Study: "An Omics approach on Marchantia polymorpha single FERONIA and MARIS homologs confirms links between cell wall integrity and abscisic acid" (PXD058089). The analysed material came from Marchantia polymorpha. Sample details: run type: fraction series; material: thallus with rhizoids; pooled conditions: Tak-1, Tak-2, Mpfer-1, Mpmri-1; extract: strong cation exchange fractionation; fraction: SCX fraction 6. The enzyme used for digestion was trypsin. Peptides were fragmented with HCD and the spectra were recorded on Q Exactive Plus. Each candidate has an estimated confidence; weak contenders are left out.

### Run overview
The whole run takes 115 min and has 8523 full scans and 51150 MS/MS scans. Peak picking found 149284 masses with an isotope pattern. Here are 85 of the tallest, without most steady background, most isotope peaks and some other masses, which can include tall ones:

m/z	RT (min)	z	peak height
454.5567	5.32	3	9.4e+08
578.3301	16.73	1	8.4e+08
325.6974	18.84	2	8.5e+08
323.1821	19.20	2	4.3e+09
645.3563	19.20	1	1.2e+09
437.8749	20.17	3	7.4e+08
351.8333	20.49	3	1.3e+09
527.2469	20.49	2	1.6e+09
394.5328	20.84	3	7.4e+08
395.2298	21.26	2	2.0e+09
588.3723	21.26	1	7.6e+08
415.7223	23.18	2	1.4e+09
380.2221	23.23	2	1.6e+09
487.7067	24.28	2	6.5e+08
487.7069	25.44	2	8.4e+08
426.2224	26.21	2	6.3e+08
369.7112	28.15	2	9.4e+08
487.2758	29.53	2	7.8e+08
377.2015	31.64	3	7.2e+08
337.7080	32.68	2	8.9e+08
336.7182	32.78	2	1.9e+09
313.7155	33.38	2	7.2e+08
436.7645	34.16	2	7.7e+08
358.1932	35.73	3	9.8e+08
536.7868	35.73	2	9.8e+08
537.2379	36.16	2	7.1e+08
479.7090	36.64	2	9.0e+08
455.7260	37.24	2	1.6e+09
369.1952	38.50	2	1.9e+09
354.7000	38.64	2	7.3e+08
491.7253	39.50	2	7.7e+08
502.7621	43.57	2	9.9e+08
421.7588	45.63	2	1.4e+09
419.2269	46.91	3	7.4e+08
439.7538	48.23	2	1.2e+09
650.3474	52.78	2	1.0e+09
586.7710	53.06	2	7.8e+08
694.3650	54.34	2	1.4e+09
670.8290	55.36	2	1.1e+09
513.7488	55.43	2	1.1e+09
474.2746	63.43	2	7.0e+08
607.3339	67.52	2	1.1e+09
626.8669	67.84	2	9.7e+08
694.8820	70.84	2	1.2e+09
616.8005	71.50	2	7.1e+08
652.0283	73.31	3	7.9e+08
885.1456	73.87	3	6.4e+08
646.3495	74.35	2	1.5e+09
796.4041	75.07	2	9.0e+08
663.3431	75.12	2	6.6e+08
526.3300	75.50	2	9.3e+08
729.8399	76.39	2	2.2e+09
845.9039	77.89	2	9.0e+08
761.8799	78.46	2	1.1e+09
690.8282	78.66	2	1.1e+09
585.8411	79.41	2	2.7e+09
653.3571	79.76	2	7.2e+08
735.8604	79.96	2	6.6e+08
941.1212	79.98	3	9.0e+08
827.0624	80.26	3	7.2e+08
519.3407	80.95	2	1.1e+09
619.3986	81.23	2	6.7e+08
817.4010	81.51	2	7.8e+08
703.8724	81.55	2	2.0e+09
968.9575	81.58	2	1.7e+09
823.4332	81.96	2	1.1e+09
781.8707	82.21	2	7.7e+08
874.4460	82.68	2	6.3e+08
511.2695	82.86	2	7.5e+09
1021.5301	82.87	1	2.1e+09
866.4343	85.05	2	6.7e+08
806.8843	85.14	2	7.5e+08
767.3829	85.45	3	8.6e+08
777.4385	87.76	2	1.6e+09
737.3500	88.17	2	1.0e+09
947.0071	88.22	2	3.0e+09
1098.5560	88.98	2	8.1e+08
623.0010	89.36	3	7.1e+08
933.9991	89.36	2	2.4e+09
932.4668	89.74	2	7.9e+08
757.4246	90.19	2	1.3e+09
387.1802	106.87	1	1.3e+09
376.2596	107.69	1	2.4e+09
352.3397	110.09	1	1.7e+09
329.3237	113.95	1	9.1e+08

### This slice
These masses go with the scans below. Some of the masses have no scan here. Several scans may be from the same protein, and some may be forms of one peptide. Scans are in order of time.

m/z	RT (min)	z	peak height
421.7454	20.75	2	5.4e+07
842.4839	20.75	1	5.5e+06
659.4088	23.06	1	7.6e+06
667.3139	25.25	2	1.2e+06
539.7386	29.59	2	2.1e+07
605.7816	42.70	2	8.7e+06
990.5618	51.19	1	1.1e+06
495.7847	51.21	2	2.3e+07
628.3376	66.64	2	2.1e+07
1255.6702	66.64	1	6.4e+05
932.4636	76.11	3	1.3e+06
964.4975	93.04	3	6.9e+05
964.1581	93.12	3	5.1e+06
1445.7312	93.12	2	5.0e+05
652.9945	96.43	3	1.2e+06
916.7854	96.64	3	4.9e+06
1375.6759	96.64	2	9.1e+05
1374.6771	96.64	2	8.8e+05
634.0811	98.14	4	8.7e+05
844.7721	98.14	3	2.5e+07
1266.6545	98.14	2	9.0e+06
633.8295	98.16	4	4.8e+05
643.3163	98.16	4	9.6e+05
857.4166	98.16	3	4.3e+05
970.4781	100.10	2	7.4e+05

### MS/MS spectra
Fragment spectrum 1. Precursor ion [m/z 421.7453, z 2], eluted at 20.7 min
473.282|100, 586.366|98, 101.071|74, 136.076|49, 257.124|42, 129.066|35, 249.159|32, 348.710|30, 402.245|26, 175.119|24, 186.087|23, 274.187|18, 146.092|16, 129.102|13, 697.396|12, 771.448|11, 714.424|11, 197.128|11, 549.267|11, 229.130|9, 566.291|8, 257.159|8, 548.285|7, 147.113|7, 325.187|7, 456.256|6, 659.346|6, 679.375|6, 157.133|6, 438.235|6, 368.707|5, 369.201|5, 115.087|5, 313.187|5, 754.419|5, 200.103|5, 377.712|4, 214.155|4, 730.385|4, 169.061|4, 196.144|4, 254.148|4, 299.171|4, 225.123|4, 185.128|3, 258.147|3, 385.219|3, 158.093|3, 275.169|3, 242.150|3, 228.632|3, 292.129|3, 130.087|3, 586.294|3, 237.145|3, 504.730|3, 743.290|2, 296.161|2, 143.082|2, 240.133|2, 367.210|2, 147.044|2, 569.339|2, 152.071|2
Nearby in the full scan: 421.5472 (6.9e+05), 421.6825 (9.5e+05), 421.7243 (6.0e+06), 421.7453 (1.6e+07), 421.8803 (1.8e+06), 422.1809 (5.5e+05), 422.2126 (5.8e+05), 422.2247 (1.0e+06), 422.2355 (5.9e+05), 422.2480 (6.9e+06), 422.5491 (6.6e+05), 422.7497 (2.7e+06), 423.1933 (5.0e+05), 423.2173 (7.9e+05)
Peaks accounted for: 175.119 y1 +R; 274.187 y2 +V; 402.245 y3 +Q; 473.282 y4 +A; 237.145 y4++; 586.366 y5 +L; 714.424 y6 +Q; 771.448 y7 +G; 129.066 b2 +AG; 257.124 b3 +Q; 158.093 y1-NH3; 257.159 y2-NH3; 385.219 y3-NH3; 456.256 y4-NH3; 228.632 y4-NH3++; 569.339 y5-NH3; 697.396 y6-NH3; 754.419 y7-NH3; 377.712 y7-NH3++; 101.071 a2; 229.130 a3; 157.133 internal-LA-CO; 185.128 internal-LA; 186.087 internal-GQ; 200.103 internal-AQ; 214.155 internal-QL-CO; 242.150 internal-QL; 299.171 internal-GQL; 313.187 internal-QLA
Top candidate: AGQLAQVR, very high, 99%
Protein: FAD-binding FR-type domain-containing protein (Mp_1g22640, A0AAF6AT68)

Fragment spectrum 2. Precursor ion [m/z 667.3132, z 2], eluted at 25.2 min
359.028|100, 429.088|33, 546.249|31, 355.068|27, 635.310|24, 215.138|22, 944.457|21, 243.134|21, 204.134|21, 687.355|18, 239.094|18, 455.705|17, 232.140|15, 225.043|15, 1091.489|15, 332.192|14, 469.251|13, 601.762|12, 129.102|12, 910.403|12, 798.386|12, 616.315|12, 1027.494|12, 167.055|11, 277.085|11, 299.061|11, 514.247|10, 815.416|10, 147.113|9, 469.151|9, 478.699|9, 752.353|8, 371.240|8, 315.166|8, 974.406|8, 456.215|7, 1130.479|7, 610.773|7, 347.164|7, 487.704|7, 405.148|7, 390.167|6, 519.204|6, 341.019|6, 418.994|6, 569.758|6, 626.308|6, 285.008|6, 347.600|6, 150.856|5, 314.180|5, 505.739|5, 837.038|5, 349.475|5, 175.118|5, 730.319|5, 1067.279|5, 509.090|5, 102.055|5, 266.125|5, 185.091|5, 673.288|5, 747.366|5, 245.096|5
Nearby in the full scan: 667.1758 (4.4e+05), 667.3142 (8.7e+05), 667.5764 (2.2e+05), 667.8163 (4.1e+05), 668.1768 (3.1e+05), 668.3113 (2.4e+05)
Peaks accounted for: 147.113 y1 +K; 204.134 y2 +G; 332.192 y3 +Q; 469.251 y4 +H; 616.315 y5 +F; 687.355 y6 +A; 815.416 y7 +Q; 944.457 y8 +E; 1091.489 y9 +M[+15.9949]; 546.249 y9++; 610.773 y10++ +E; 243.134 b2 +LE; 390.167 b3 +M[+15.9949]; 519.204 b4 +E; 1130.479 b9; 129.102 y1-H2O; 314.180 y3-H2O; 315.166 y3-NH3; 798.386 y7-NH3; 1027.494 y9-CH4SO; 514.247 y9-CH4SO++; 601.762 y10-H2O++; 215.138 a2; 635.310 prec-CH4SO++; 102.055 imm(E)
Top candidate: LEM[+15.9949]EQAFHQGK, very high, 99%
Protein: NAD(P)H dehydrogenase (quinone) (AXG93_4085s1300, A0A176WHV2)

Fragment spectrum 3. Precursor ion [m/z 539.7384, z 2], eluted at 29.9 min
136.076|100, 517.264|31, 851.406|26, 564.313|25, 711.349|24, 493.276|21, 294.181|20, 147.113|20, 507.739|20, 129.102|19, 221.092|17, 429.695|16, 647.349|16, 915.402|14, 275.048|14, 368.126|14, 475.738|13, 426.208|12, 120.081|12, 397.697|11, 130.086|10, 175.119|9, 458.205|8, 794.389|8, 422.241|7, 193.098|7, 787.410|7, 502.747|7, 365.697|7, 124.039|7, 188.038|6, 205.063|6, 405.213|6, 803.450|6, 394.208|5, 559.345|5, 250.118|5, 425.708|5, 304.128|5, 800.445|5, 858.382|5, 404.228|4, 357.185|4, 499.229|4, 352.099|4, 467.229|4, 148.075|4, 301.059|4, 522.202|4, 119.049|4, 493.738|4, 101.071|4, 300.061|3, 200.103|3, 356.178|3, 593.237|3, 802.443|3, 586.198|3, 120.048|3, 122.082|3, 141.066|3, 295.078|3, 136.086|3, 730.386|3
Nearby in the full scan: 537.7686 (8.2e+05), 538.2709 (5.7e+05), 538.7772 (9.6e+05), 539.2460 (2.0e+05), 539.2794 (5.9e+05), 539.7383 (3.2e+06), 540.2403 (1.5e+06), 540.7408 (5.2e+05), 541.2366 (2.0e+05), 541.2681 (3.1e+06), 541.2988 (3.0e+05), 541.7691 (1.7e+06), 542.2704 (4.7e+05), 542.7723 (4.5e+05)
Peaks accounted for: 147.113 y1 +K; 294.181 y2 +F; 422.241 y3 +Q; 493.276 y4 +A; 564.313 y5 +A; 711.349 y6 +M[+15.9949]; 356.178 y6++; 858.382 y7 +M[+15.9949]; 429.695 y7++; 915.402 y8 +G; 458.205 y8++; 221.092 b2 +YG; 368.126 b3 +M[+15.9949]; 586.198 b5 +M[+15.9949]A; 129.102 y1-H2O; 130.086 y1-NH3; 404.228 y3-H2O; 405.213 y3-NH3; 647.349 y6-CH4SO; 794.389 y7-CH4SO; 397.697 y7-CH4SO++; 851.406 y8-CH4SO; 426.208 y8-CH4SO++; 304.128 b3-CH4SO; 522.202 b5-CH4SO; 593.237 b6-CH4SO; 193.098 a2; 507.739 prec-CH4SO++; 200.103 internal-AQ; 205.063 internal-GM[+15.9949]; 295.078 internal-M[+15.9949]M[+15.9949]; 352.099 internal-GM[+15.9949]M[+15.9949]; 101.071 imm(Q); 120.081 imm(F); 136.076 imm(Y)
Top candidate: YGM[+15.9949]M[+15.9949]AAQFK, very high, 99%
Protein: NAD(P)H dehydrogenase (quinone) (AXG93_4085s1300, A0A176WHV2)

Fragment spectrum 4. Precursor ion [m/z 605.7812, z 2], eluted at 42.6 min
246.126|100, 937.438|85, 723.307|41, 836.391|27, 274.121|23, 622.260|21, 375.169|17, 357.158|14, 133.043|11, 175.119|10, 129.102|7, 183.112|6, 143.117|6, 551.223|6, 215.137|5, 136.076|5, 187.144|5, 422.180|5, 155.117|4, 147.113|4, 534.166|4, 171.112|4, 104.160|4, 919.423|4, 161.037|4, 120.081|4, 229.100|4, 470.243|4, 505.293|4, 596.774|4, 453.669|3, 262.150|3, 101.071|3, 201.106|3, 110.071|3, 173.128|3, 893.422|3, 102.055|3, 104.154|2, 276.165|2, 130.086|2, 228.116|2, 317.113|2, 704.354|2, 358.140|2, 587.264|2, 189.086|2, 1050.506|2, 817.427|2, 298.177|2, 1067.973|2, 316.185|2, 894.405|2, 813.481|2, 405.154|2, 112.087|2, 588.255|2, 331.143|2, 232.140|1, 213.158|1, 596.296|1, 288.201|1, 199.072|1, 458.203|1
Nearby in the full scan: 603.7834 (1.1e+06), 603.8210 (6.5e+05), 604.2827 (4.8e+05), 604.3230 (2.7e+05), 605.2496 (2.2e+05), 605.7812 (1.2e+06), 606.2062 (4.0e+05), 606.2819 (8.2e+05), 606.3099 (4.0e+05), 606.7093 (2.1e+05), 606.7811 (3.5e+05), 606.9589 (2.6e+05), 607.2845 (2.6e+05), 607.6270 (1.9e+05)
Peaks accounted for: 175.119 y1 +R; 262.150 y2 +S; 422.180 y3 +C[+57.0215]; 551.223 y4 +E; 622.260 y5 +A; 723.307 y6 +T; 836.391 y7 +L; 937.438 y8 +T; 274.121 b2 +C[+57.0215]I; 375.169 b3 +T; 405.154 y3-NH3; 919.423 y8-H2O; 357.158 b3-H2O; 470.243 b4-H2O; 133.043 a1; 246.126 a2; 596.774 prec-H2O++; 187.144 internal-IT-CO; 215.137 internal-IT; 298.177 internal-TLT-H2O; 316.185 internal-TLT; 102.055 imm(E); 112.087 imm(R-NH3)
Top candidate: C[+57.0215]ITLTAEC[+57.0215]SR, very high, 99%
Protein: FAD-binding FR-type domain-containing protein (Mp_1g22640, A0AAF6AT68)

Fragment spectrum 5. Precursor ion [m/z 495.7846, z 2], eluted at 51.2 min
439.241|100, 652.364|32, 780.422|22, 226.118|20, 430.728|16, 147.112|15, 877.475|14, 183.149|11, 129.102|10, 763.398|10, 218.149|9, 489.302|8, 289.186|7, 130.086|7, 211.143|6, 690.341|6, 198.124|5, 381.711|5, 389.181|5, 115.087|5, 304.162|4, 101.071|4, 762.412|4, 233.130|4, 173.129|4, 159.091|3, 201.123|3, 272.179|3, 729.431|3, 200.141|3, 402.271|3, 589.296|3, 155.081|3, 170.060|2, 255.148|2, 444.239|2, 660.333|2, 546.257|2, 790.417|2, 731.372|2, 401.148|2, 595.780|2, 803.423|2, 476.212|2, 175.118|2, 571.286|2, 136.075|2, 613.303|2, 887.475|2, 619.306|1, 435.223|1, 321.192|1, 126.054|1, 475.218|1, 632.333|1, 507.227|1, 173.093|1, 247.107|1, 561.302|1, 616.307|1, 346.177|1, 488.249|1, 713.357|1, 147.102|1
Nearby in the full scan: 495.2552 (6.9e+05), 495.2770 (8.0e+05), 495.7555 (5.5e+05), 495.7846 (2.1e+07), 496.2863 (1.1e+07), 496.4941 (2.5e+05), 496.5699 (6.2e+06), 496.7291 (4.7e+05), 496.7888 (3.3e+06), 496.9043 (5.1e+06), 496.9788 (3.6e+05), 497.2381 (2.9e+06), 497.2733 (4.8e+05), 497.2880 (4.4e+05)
Peaks accounted for: 147.112 y1 +K; 218.149 y2 +A; 289.186 y3 +A; 402.271 y4 +L; 489.302 y5 +S; 652.364 y6 +Y; 780.422 y7 +Q; 877.475 y8 +P; 439.241 y8++; 211.143 b2 +LP; 589.296 b5 +QYS; 129.102 y1-H2O; 130.086 y1-NH3; 201.123 y2-NH3; 762.412 y7-H2O; 763.398 y7-NH3; 381.711 y7-H2O++; 430.728 y8-NH3++; 321.192 b3-H2O; 571.286 b5-H2O; 183.149 a2; 561.302 a5; 198.124 internal-PQ-CO; 226.118 internal-PQ; 389.181 internal-PQY; 435.223 internal-YSLA; 476.212 internal-PQYS; 660.333 internal-PQYSLA; 101.071 imm(Q); 136.075 imm(Y)
Top candidate: LPQYSLAAK, very high, 99%
Protein: FAD-binding FR-type domain-containing protein (Mp_1g22640, A0AAF6AT68)

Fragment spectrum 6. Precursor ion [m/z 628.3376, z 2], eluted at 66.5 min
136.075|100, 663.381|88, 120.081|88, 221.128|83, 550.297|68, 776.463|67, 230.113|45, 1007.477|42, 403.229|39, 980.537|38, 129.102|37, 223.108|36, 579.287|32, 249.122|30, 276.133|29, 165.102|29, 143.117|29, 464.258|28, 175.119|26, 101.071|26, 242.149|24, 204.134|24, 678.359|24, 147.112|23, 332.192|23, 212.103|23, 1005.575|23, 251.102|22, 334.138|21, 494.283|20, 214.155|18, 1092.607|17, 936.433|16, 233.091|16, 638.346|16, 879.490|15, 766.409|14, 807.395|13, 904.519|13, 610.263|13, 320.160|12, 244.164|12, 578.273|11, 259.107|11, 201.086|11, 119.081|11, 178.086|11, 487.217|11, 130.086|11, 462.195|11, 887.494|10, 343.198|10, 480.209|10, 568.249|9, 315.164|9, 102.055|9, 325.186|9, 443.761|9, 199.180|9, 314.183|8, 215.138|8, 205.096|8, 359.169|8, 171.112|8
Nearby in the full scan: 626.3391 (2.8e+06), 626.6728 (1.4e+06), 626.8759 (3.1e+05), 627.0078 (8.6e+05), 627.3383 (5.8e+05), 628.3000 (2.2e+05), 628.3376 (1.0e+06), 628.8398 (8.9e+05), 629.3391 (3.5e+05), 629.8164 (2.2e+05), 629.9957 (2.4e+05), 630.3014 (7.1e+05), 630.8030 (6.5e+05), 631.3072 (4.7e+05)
Peaks accounted for: 147.112 y1 +K; 204.134 y2 +G; 332.192 y3 +Q; 403.229 y4 +A; 550.297 y5 +F; 663.381 y6 +I; 776.463 y7 +I; 904.519 y8 +Q; 1005.575 y9 +T; 1092.607 y10 +S; 251.102 b2 +YS; 480.209 b4 +TQ; 129.102 y1-H2O; 130.086 y1-NH3; 314.183 y3-H2O; 315.164 y3-NH3; 887.494 y8-NH3; 494.283 y9-H2O++; 233.091 b2-H2O; 334.138 b3-H2O; 462.195 b4-H2O; 223.108 a2; 212.103 internal-TQ-H2O; 214.155 internal-QI-CO; 230.113 internal-TQ; 242.149 internal-QI; 325.186 internal-TQI-H2O; 343.198 internal-TQI; 101.071 imm(Q); 120.081 imm(F); 136.075 imm(Y)
Top candidate: YSTQIIFAQGK, very high, 99%
Protein: FAD-binding FR-type domain-containing protein (Mp_1g22640, A0AAF6AT68)

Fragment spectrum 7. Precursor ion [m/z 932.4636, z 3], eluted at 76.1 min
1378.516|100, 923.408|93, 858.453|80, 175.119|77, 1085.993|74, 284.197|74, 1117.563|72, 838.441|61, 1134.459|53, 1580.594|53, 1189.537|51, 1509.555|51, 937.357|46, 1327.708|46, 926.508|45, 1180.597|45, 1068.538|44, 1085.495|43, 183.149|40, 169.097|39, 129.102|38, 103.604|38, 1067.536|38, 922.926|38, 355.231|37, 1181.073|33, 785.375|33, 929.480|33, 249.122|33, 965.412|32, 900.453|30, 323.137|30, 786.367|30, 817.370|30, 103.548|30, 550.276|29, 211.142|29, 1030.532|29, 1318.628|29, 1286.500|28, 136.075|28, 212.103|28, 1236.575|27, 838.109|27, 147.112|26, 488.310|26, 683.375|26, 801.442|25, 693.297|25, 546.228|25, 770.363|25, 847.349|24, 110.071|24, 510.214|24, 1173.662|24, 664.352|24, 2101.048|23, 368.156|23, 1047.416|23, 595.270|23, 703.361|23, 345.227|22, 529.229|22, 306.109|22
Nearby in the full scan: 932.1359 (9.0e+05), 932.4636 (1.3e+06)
Peaks accounted for: 147.112 y1 +K; 488.310 y4 +LDL; 801.442 y7 +PTD; 858.453 y8 +G; 929.480 y9 +A; 1030.532 y10 +T; 1117.563 y11 +S; 1327.708 y13 +PI; 664.352 y13++; 1180.597 y23++; 306.109 b3 +TGM[+15.9949]; 1236.575 b12; 129.102 y1-H2O; 550.276 y11-H2O++; 110.071 imm(H)
Top candidate: TGM[+15.9949]QPNGQHLGVTEPISTAGPTDLDLK picked at isotope +2, high, 90%
Protein: polynucleotide adenylyltransferase (AXG93_2852s1210, A0A176WMA2)

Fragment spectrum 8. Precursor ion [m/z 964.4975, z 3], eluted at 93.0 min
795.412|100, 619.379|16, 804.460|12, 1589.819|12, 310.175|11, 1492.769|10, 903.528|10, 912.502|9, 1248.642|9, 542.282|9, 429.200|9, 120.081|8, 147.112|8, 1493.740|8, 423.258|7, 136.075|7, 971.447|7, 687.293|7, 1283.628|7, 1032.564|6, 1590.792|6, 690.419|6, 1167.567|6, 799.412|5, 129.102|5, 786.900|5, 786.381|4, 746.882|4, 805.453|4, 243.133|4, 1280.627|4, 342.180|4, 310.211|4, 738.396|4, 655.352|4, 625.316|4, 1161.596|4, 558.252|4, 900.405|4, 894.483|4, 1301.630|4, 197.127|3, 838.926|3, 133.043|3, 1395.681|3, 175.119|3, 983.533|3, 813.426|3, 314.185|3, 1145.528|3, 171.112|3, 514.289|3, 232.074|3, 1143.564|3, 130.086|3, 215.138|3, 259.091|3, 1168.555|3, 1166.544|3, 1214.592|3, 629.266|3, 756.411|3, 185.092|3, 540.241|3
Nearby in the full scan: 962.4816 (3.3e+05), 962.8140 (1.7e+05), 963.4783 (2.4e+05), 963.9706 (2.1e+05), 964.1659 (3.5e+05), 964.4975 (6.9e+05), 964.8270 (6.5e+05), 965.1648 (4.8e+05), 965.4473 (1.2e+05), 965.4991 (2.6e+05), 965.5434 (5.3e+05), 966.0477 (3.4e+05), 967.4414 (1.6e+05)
Peaks accounted for: 147.112 y1 +K; 310.175 y2 +Y; 423.258 y3 +L; 619.379 y5 +PV; 690.419 y6 +A; 804.460 y7 +N; 903.528 y8 +V; 1032.564 y9 +E; 1161.596 y10 +E; 1248.642 y11 +S; 1492.769 y13 +PF; 746.882 y13++; 1589.819 y14 +P; 795.412 y14++; 838.926 y15++ +S; 171.112 b2 +IG; 429.200 b4 +EE; 542.282 b5 +L; 756.411 b7 +LT; 813.426 b8 +G; 912.502 b9 +V; 983.533 b10 +A; 1143.564 b11 +C[+57.0215]; 1214.592 b12 +A; 1301.630 b13 +S; 129.102 y1-H2O; 130.086 y1-NH3; 786.900 y14-NH3++; 738.396 b7-H2O; 894.483 b9-H2O; 1283.628 b13-H2O; 185.092 internal-SP; 197.127 internal-PV; 215.138 internal-LT; 232.074 internal-AC[+57.0215]; 243.133 internal-EL; 259.091 internal-EE; 310.211 internal-PVL; 342.180 internal-PPF; 558.252 internal-PPFSE; 687.293 internal-PPFSEE; 120.081 imm(F); 133.043 imm(C(cam)); 136.075 imm(Y)
Top candidate: IGEELLTGVAC[+57.0215]ASPPFSEEVNAPVLYK picked at isotope +1, high, 90%
Protein: FAD-binding FR-type domain-containing protein (Mp_1g22640, A0AAF6AT68)

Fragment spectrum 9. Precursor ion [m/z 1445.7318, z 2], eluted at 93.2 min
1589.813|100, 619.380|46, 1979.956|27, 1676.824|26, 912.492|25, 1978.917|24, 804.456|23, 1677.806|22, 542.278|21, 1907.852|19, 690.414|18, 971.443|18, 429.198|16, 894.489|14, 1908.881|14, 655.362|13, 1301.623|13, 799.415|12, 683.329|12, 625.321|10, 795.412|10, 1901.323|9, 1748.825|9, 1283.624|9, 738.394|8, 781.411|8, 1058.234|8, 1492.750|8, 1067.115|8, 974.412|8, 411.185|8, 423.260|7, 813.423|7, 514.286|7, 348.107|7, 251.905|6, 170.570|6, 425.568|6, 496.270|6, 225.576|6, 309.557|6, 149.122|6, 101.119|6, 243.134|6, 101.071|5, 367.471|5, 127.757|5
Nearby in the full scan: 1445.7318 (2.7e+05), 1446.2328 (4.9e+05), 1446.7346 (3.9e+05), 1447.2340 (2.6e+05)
Peaks accounted for: 423.260 y3 +LYK; 619.380 y5 +PV; 690.414 y6 +A; 804.456 y7 +N; 1492.750 y13; 1589.813 y14 +P; 795.412 y14++; 1676.824 y15 +S; 1978.917 y18 +AC[+57.0215]A; 429.198 b4; 542.278 b5 +L; 655.362 b6 +L; 813.423 b8 +TG; 912.492 b9 +V; 1301.623 b13; 411.185 b4-H2O; 738.394 b7-H2O; 894.489 b9-H2O; 1283.624 b13-H2O; 514.286 a5; 243.134 internal-EL
Top candidate: IGEELLTGVAC[+57.0215]ASPPFSEEVNAPVLYK, high, 90%
Protein: FAD-binding FR-type domain-containing protein (Mp_1g22640, A0AAF6AT68)

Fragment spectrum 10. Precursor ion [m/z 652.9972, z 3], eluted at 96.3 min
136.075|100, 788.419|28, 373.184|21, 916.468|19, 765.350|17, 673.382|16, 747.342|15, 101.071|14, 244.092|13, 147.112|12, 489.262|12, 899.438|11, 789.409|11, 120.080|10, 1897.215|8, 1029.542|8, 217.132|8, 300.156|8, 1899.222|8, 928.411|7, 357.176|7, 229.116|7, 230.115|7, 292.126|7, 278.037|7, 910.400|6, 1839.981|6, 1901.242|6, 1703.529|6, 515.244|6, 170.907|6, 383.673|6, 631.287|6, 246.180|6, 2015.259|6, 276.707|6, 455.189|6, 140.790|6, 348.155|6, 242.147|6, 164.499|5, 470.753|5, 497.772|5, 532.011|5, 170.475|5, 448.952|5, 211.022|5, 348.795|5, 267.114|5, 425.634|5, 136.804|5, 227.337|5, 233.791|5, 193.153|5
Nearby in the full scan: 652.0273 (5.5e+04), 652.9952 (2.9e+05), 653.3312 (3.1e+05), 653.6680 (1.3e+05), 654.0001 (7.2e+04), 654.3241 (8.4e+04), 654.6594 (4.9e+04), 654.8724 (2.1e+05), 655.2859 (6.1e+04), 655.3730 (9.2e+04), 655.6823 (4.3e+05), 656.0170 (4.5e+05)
Peaks accounted for: 147.112 y1 +K; 246.180 y2 +V; 489.262 y4 +DQ; 673.382 y6 +AL; 788.419 y7 +D; 916.468 y8 +Q; 1029.542 y9 +L; 230.115 b2 +QT; 765.350 b6; 928.411 b7 +Y; 899.438 y8-NH3; 747.342 b6-H2O; 910.400 b7-H2O; 101.071 a1; 229.116 internal-LD; 242.147 internal-LQ; 244.092 internal-QD; 292.126 internal-QY; 300.156 internal-DAL; 357.176 internal-LQD; 373.184 internal-PFQ; 455.189 internal-QYY; 120.080 imm(F); 136.075 imm(Y)
Top candidate: QTPFQYYLQDALDQVK, very high, 99%
Protein: Cytochrome b-c1 complex subunit 7 (AXG93_939s1360, A0A176VP82)

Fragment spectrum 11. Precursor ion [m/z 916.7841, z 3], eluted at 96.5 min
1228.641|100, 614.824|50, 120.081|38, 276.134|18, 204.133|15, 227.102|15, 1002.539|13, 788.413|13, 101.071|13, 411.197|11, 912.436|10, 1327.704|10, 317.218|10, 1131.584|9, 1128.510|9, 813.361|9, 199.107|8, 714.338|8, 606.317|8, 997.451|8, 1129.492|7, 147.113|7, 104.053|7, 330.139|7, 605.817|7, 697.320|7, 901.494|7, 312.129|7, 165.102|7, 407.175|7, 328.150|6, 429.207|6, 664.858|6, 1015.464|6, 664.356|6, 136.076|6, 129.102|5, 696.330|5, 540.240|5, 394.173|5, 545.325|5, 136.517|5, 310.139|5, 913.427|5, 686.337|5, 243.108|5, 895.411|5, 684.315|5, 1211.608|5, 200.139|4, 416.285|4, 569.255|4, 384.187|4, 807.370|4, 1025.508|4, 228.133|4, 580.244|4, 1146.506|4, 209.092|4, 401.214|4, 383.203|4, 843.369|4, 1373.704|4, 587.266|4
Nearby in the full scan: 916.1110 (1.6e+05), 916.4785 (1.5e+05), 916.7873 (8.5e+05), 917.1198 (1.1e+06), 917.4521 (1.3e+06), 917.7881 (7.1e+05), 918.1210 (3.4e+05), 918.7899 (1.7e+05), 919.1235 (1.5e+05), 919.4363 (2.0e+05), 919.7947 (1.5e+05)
Peaks accounted for: 147.113 y1 +K; 204.133 y2 +G; 317.218 y3 +L; 416.285 y4 +V; 545.325 y5 +E; 788.413 y7 +NE; 901.494 y8 +L; 1002.539 y9 +T; 1131.584 y10 +E; 1228.641 y11 +P; 614.824 y11++; 1327.704 y12 +V; 664.356 y12++; 243.108 b3 +GAN; 330.139 b4 +S; 429.207 b5 +V; 714.338 b8 +EGV; 1015.464 b11 +EAT; 1146.506 b12 +M; 129.102 y1-H2O; 1211.608 y11-NH3; 605.817 y11-H2O++; 312.129 b4-H2O; 411.197 b5-H2O; 540.240 b6-H2O; 696.330 b8-H2O; 997.451 b11-H2O; 101.071 a2; 401.214 a5; 199.107 internal-PE-CO; 200.139 internal-QV-CO; 209.092 internal-PE-H2O; 227.102 internal-PE; 228.133 internal-QV; 276.134 internal-FQ; 310.139 internal-PET-H2O; 328.150 internal-PET; 407.175 internal-MFQ; 684.315 internal-PETLNE; 104.053 imm(M); 120.081 imm(F); 606.317 y11-H2O++ isotope; 664.858 y12++ isotope
Top candidate: GANSVEGVEATMFQVPETLNEEVLGK, very high, 99%
Protein: NAD(P)H dehydrogenase (quinone) (AXG93_4085s1300, A0A176WHV2)

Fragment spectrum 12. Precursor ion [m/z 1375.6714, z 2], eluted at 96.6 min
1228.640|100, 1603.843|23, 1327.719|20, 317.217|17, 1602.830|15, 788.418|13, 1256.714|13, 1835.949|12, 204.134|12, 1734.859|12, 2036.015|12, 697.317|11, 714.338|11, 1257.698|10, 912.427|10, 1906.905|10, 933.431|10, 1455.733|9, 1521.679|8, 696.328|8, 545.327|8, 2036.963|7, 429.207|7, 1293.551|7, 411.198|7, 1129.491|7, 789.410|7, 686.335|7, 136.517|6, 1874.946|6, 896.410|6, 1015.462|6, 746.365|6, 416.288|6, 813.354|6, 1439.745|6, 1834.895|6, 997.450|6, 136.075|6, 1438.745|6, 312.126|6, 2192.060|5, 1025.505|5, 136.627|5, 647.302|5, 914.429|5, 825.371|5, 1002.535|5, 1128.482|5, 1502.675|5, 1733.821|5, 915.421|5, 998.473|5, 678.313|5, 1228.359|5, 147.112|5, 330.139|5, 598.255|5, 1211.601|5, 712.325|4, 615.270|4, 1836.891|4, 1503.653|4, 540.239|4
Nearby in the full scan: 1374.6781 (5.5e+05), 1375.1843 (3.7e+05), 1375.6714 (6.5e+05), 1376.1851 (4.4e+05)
Peaks accounted for: 147.112 y1 +K; 204.134 y2 +G; 317.217 y3 +L; 416.288 y4 +V; 545.327 y5 +E; 788.418 y7 +NE; 1002.535 y9 +TL; 1228.640 y11 +PE; 1327.719 y12 +V; 1602.830 y14 +FQ; 1834.895 y16 +TM; 330.139 b4; 429.207 b5 +V; 615.270 b7 +EG; 714.338 b8 +V; 914.429 b10 +EA; 1015.462 b11 +T; 1211.601 y11-NH3; 1438.745 y13-NH3; 312.126 b4-H2O; 411.198 b5-H2O; 540.239 b6-H2O; 696.328 b8-H2O; 697.317 b8-NH3; 825.371 b9-H2O; 896.410 b10-H2O; 997.450 b11-H2O; 1128.482 b12-H2O; 1129.491 b12-NH3; 1502.675 b15-H2O; 1503.653 b15-NH3; 1439.745 y13-NH3 isotope; 1603.843 y14 isotope
Top candidate: GANSVEGVEATMFQVPETLNEEVLGK picked at isotope +2, high, 95%
Protein: NAD(P)H dehydrogenase (quinone) (AXG93_4085s1300, A0A176WHV2)

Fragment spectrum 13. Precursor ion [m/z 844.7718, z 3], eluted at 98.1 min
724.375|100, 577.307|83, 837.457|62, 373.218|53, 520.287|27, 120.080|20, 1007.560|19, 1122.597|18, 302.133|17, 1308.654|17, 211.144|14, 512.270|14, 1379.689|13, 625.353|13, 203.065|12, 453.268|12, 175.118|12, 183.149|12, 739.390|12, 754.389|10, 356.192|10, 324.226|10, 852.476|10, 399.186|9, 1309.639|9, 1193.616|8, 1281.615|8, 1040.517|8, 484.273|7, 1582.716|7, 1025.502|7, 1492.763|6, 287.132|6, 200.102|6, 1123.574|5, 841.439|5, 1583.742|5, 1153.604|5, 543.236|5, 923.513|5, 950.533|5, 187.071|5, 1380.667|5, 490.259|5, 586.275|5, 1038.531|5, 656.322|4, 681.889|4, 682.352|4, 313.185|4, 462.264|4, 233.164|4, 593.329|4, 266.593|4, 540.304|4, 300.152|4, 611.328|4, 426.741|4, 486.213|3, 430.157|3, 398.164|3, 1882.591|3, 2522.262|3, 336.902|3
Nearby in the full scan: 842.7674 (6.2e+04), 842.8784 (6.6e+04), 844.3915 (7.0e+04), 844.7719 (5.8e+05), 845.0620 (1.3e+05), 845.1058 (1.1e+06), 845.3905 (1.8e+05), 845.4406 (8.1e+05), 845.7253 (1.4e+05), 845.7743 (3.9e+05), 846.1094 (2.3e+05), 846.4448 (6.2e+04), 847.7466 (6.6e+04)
Peaks accounted for: 175.118 y1 +R; 373.218 y3 +PT; 520.287 y4 +F; 577.307 y5 +G; 724.375 y6 +F; 837.457 y7 +I; 950.533 y8 +L; 1007.560 y9 +G; 1122.597 y10 +D; 1193.616 y11 +A; 1308.654 y12 +D; 1379.689 y13 +A; 1492.763 y14 +L; 203.065 b2 +SD; 302.133 b3 +V; 399.186 b4 +P; 512.270 b5 +I; 625.353 b6 +I; 754.389 b7 +E; 1040.517 b10 +SAQ; 1153.604 b11 +L; 356.192 y3-NH3; 484.273 a5; 183.149 internal-PI-CO; 187.071 internal-AD; 200.102 internal-AQ; 211.144 internal-PI; 287.132 internal-SAQ; 300.152 internal-LAD; 313.185 internal-AQL; 324.226 internal-PII; 453.268 internal-PIIE; 540.304 internal-PIIES; 120.080 imm(F)
Top candidate: SDVPIIESAQLADADGLIFGFPTR, very high, 99%
Protein: NAD(P)H dehydrogenase (quinone) (AXG93_4085s1300, A0A176WHV2)

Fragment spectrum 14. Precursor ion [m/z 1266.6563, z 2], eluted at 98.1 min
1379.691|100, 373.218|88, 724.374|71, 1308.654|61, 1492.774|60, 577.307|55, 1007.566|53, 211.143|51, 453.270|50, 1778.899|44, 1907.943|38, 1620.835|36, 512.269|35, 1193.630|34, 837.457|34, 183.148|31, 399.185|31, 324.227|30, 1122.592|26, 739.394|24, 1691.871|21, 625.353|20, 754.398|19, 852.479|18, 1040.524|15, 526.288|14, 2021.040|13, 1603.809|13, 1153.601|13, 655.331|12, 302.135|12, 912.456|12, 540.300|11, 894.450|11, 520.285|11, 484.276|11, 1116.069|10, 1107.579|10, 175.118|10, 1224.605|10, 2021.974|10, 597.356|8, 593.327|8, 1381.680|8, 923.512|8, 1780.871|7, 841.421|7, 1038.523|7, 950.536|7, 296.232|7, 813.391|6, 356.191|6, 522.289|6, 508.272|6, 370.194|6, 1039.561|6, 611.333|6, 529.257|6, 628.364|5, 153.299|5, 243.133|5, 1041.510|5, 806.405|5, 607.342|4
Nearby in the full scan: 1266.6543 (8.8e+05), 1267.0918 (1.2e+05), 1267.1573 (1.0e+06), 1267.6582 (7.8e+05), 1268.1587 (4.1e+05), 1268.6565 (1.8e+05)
The same neutral mass as scan 13, in a different charge state and at about the same time. Shared peaks include scan 13's y7, y8, y9, y10, y11, y12, y13 and y14.
Peaks accounted for: 175.118 y1 +R; 373.218 y3 +PT; 520.285 y4 +F; 577.307 y5 +G; 724.374 y6 +F; 837.457 y7 +I; 950.536 y8 +L; 1007.566 y9 +G; 1122.592 y10 +D; 1193.630 y11 +A; 1308.654 y12 +D; 1379.691 y13 +A; 1492.774 y14 +L; 1620.835 y15 +Q; 1691.871 y16 +A; 1778.899 y17 +S; 1907.943 y18 +E; 2021.040 y19 +I; 302.135 b3 +SDV; 399.185 b4 +P; 512.269 b5 +I; 625.353 b6 +I; 754.398 b7 +E; 841.421 b8 +S; 912.456 b9 +A; 1040.524 b10 +Q; 1153.601 b11 +L; 356.191 y3-NH3; 1603.809 y15-NH3; 1107.579 y21-NH3++; 607.342 b6-H2O; 894.450 b9-H2O; 484.276 a5; 597.356 a6; 183.148 internal-PI-CO; 211.143 internal-PI; 243.133 internal-IE; 324.227 internal-PII; 453.270 internal-PIIE; 540.300 internal-PIIES; 611.333 internal-PIIESA
Top candidate: SDVPIIESAQLADADGLIFGFPTR, very high, 99%
Protein: NAD(P)H dehydrogenase (quinone) (AXG93_4085s1300, A0A176WHV2)

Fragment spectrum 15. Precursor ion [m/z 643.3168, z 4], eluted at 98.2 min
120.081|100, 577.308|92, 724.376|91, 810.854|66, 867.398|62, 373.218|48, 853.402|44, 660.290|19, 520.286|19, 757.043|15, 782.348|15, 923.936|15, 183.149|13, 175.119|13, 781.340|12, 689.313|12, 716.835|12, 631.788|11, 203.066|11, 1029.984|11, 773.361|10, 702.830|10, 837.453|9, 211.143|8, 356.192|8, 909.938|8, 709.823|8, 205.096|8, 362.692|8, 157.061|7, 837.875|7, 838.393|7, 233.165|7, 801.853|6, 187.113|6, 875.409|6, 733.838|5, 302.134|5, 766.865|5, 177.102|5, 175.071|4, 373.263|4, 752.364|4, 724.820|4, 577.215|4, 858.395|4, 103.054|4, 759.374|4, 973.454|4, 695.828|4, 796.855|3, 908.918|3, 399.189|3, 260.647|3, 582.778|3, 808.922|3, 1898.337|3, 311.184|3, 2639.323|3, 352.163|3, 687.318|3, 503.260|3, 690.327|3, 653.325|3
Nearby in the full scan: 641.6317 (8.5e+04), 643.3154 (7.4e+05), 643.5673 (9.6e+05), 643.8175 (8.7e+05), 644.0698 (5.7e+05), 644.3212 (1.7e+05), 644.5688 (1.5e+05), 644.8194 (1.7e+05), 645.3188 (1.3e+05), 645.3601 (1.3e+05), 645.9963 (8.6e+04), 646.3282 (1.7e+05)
Compared with scan 14, this peptide measures about 37.94 Da heavier. Recurring here: scan 14's b3, b4, y1, y3, y4, y5, y6 and y7.
Peaks accounted for: 175.119 y1 +R; 373.218 y3 +PT; 187.113 y3++; 520.286 y4 +F; 260.647 y4++; 577.308 y5 +G; 724.376 y6 +F; 362.692 y6++; 837.453 y7 +I; 973.454 y18++; 1029.984 y19++ +I; 203.066 b2 +SD; 302.134 b3 +V; 399.189 b4 +P; 356.192 y3-NH3; 503.260 y4-NH3; 175.071 a2; 177.102 internal-FG-CO; 183.149 internal-PI-CO; 205.096 internal-FG; 211.143 internal-PI; 352.163 internal-FGF; 120.081 imm(F)
Top candidate: SDVPIIESAQLADADGLIFGFPTR with a calcium ion in place of two protons (+37.947 Da); the site is not settled, high, 90%
Protein: NAD(P)H dehydrogenase (quinone) (AXG93_4085s1300, A0A176WHV2)

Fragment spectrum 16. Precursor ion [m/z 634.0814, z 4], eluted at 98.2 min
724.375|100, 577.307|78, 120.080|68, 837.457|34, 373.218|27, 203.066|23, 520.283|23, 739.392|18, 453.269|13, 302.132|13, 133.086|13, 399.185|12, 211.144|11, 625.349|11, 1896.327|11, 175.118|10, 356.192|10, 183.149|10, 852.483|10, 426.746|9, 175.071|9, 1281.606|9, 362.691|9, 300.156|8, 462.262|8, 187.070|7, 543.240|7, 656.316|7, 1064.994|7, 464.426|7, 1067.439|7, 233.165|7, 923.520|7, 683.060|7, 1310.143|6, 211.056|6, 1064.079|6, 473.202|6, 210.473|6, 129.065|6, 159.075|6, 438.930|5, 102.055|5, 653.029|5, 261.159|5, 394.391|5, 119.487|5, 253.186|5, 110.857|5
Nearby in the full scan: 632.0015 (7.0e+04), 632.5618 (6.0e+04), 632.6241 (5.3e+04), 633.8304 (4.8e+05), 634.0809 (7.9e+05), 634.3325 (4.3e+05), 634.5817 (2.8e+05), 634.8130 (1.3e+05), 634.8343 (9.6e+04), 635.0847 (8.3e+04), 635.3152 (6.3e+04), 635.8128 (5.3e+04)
Peaks accounted for: 175.118 y1 +R; 373.218 y3 +PT; 520.283 y4 +F; 577.307 y5 +G; 724.375 y6 +F; 362.691 y6++; 837.457 y7 +I; 203.066 b2 +SD; 302.132 b3 +V; 399.185 b4 +P; 625.349 b6 +II; 356.192 y3-NH3; 175.071 a2; 159.075 internal-SA; 183.149 internal-PI-CO; 187.070 internal-AD; 211.144 internal-PI; 233.165 internal-IF-CO; 261.159 internal-IF; 300.156 internal-LAD; 453.269 internal-PIIE; 102.055 imm(E); 120.080 imm(F)
Top candidate: SDVPIIESAQLADADGLIFGFPTR picked at isotope +1, high, 90%
Protein: NAD(P)H dehydrogenase (quinone) (AXG93_4085s1300, A0A176WHV2)

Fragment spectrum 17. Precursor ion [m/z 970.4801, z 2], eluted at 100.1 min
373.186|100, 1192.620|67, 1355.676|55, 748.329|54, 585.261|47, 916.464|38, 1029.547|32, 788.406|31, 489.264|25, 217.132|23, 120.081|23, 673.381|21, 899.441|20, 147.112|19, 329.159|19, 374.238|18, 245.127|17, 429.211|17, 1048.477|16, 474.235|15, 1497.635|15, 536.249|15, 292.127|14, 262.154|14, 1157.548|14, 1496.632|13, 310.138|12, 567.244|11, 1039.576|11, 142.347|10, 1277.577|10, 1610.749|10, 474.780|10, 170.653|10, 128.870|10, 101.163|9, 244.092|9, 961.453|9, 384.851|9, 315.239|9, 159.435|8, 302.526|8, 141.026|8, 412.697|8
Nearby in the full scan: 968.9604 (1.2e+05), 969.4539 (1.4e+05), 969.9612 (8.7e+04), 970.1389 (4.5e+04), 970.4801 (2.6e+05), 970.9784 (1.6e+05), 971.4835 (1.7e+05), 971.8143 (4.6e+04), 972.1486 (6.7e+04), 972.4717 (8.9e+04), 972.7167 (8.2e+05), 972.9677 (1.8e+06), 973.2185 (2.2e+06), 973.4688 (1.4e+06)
Against scan 10, the neutral mass is about 17.02 Da lighter. Recurring here: that scan's y1, y4, y6, y7, y8 and y9. Shifted by that mass: that scan's b6 to 748.329.
Peaks accounted for: 147.112 y1 +K; 374.238 y3 +QV; 489.264 y4 +D; 673.381 y6 +AL; 788.406 y7 +D; 916.464 y8 +Q; 1029.547 y9 +L; 1192.620 y10 +Y; 1355.676 y11 +Y; 310.138 b3 +[-17.0265]-QTP; 585.261 b5 +FQ; 748.329 b6 +Y; 899.441 y8-NH3; 292.127 b3-H2O; 567.244 b5-H2O; 961.453 prec-H2O++; 217.132 internal-PF-CO; 244.092 internal-QD; 245.127 internal-PF; 373.186 internal-PFQ; 474.235 internal-TPFQ; 536.249 internal-PFQY; 120.081 imm(F)
Top candidate: [-17.0265]-QTPFQYYLQDALDQVK, very high, 99%
Protein: Cytochrome b-c1 complex subunit 7 (AXG93_939s1360, A0A176VP82)

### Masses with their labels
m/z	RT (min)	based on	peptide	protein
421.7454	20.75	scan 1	AGQLAQVR	FAD-binding FR-type domain-containing protein (A0AAF6AT68)
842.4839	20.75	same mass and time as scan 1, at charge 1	AGQLAQVR	FAD-binding FR-type domain-containing protein (A0AAF6AT68)
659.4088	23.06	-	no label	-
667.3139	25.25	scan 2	LEM[+15.9949]EQAFHQGK	NAD(P)H dehydrogenase (quinone) (A0A176WHV2)
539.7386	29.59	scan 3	YGM[+15.9949]M[+15.9949]AAQFK	NAD(P)H dehydrogenase (quinone) (A0A176WHV2)
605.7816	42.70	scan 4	C[+57.0215]ITLTAEC[+57.0215]SR	FAD-binding FR-type domain-containing protein (A0AAF6AT68)
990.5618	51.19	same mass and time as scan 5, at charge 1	LPQYSLAAK	FAD-binding FR-type domain-containing protein (A0AAF6AT68)
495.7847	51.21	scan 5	LPQYSLAAK	FAD-binding FR-type domain-containing protein (A0AAF6AT68)
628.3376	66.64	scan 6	YSTQIIFAQGK	FAD-binding FR-type domain-containing protein (A0AAF6AT68)
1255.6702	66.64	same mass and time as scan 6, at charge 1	YSTQIIFAQGK	FAD-binding FR-type domain-containing protein (A0AAF6AT68)
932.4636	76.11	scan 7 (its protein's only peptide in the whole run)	TGM[+15.9949]QPNGQHLGVTEPISTAGPTDLDLK picked at isotope +2	polynucleotide adenylyltransferase (A0A176WMA2) (rests on one peptide)
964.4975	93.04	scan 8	IGEELLTGVAC[+57.0215]ASPPFSEEVNAPVLYK picked at isotope +1	FAD-binding FR-type domain-containing protein (A0AAF6AT68)
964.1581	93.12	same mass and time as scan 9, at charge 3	IGEELLTGVAC[+57.0215]ASPPFSEEVNAPVLYK	FAD-binding FR-type domain-containing protein (A0AAF6AT68)
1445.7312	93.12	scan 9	IGEELLTGVAC[+57.0215]ASPPFSEEVNAPVLYK	FAD-binding FR-type domain-containing protein (A0AAF6AT68)
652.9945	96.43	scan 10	QTPFQYYLQDALDQVK	Cytochrome b-c1 complex subunit 7 (A0A176VP82)
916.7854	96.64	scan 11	GANSVEGVEATMFQVPETLNEEVLGK	NAD(P)H dehydrogenase (quinone) (A0A176WHV2)
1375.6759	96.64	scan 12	GANSVEGVEATMFQVPETLNEEVLGK picked at isotope +2	NAD(P)H dehydrogenase (quinone) (A0A176WHV2)
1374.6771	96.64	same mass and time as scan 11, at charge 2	GANSVEGVEATMFQVPETLNEEVLGK	NAD(P)H dehydrogenase (quinone) (A0A176WHV2)
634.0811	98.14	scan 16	SDVPIIESAQLADADGLIFGFPTR picked at isotope +1	NAD(P)H dehydrogenase (quinone) (A0A176WHV2)
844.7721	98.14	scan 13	SDVPIIESAQLADADGLIFGFPTR	NAD(P)H dehydrogenase (quinone) (A0A176WHV2)
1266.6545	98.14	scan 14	SDVPIIESAQLADADGLIFGFPTR	NAD(P)H dehydrogenase (quinone) (A0A176WHV2)
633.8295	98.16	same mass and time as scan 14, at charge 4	SDVPIIESAQLADADGLIFGFPTR	NAD(P)H dehydrogenase (quinone) (A0A176WHV2)
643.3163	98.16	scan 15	SDVPIIESAQLADADGLIFGFPTR plus a calcium ion in place of two protons (+37.947 Da), site not determined	NAD(P)H dehydrogenase (quinone) (A0A176WHV2)
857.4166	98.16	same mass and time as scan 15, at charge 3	SDVPIIESAQLADADGLIFGFPTR and a calcium ion in place of two protons (+37.947 Da), position not fixed by the fragments	NAD(P)H dehydrogenase (quinone) (A0A176WHV2)
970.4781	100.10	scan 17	[-17.0265]-QTPFQYYLQDALDQVK	Cytochrome b-c1 complex subunit 7 (A0A176VP82)

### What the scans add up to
- Scans 1, 4, 5, 6, 8 and 9: 5 peptides of FAD-binding FR-type domain-containing protein (Mp_1g22640, A0AAF6AT68). These scans cover residues 117-126, 138-172, 184-192 and 237-247 of its 372 residues.
- Scans 2, 3, 11, 12, 13, 14, 15 and 16: 4 peptides of NAD(P)H dehydrogenase (quinone) (AXG93_4085s1300, A0A176WHV2). These scans cover residues 26-51, 58-90 and 180-190 of its 204 residues.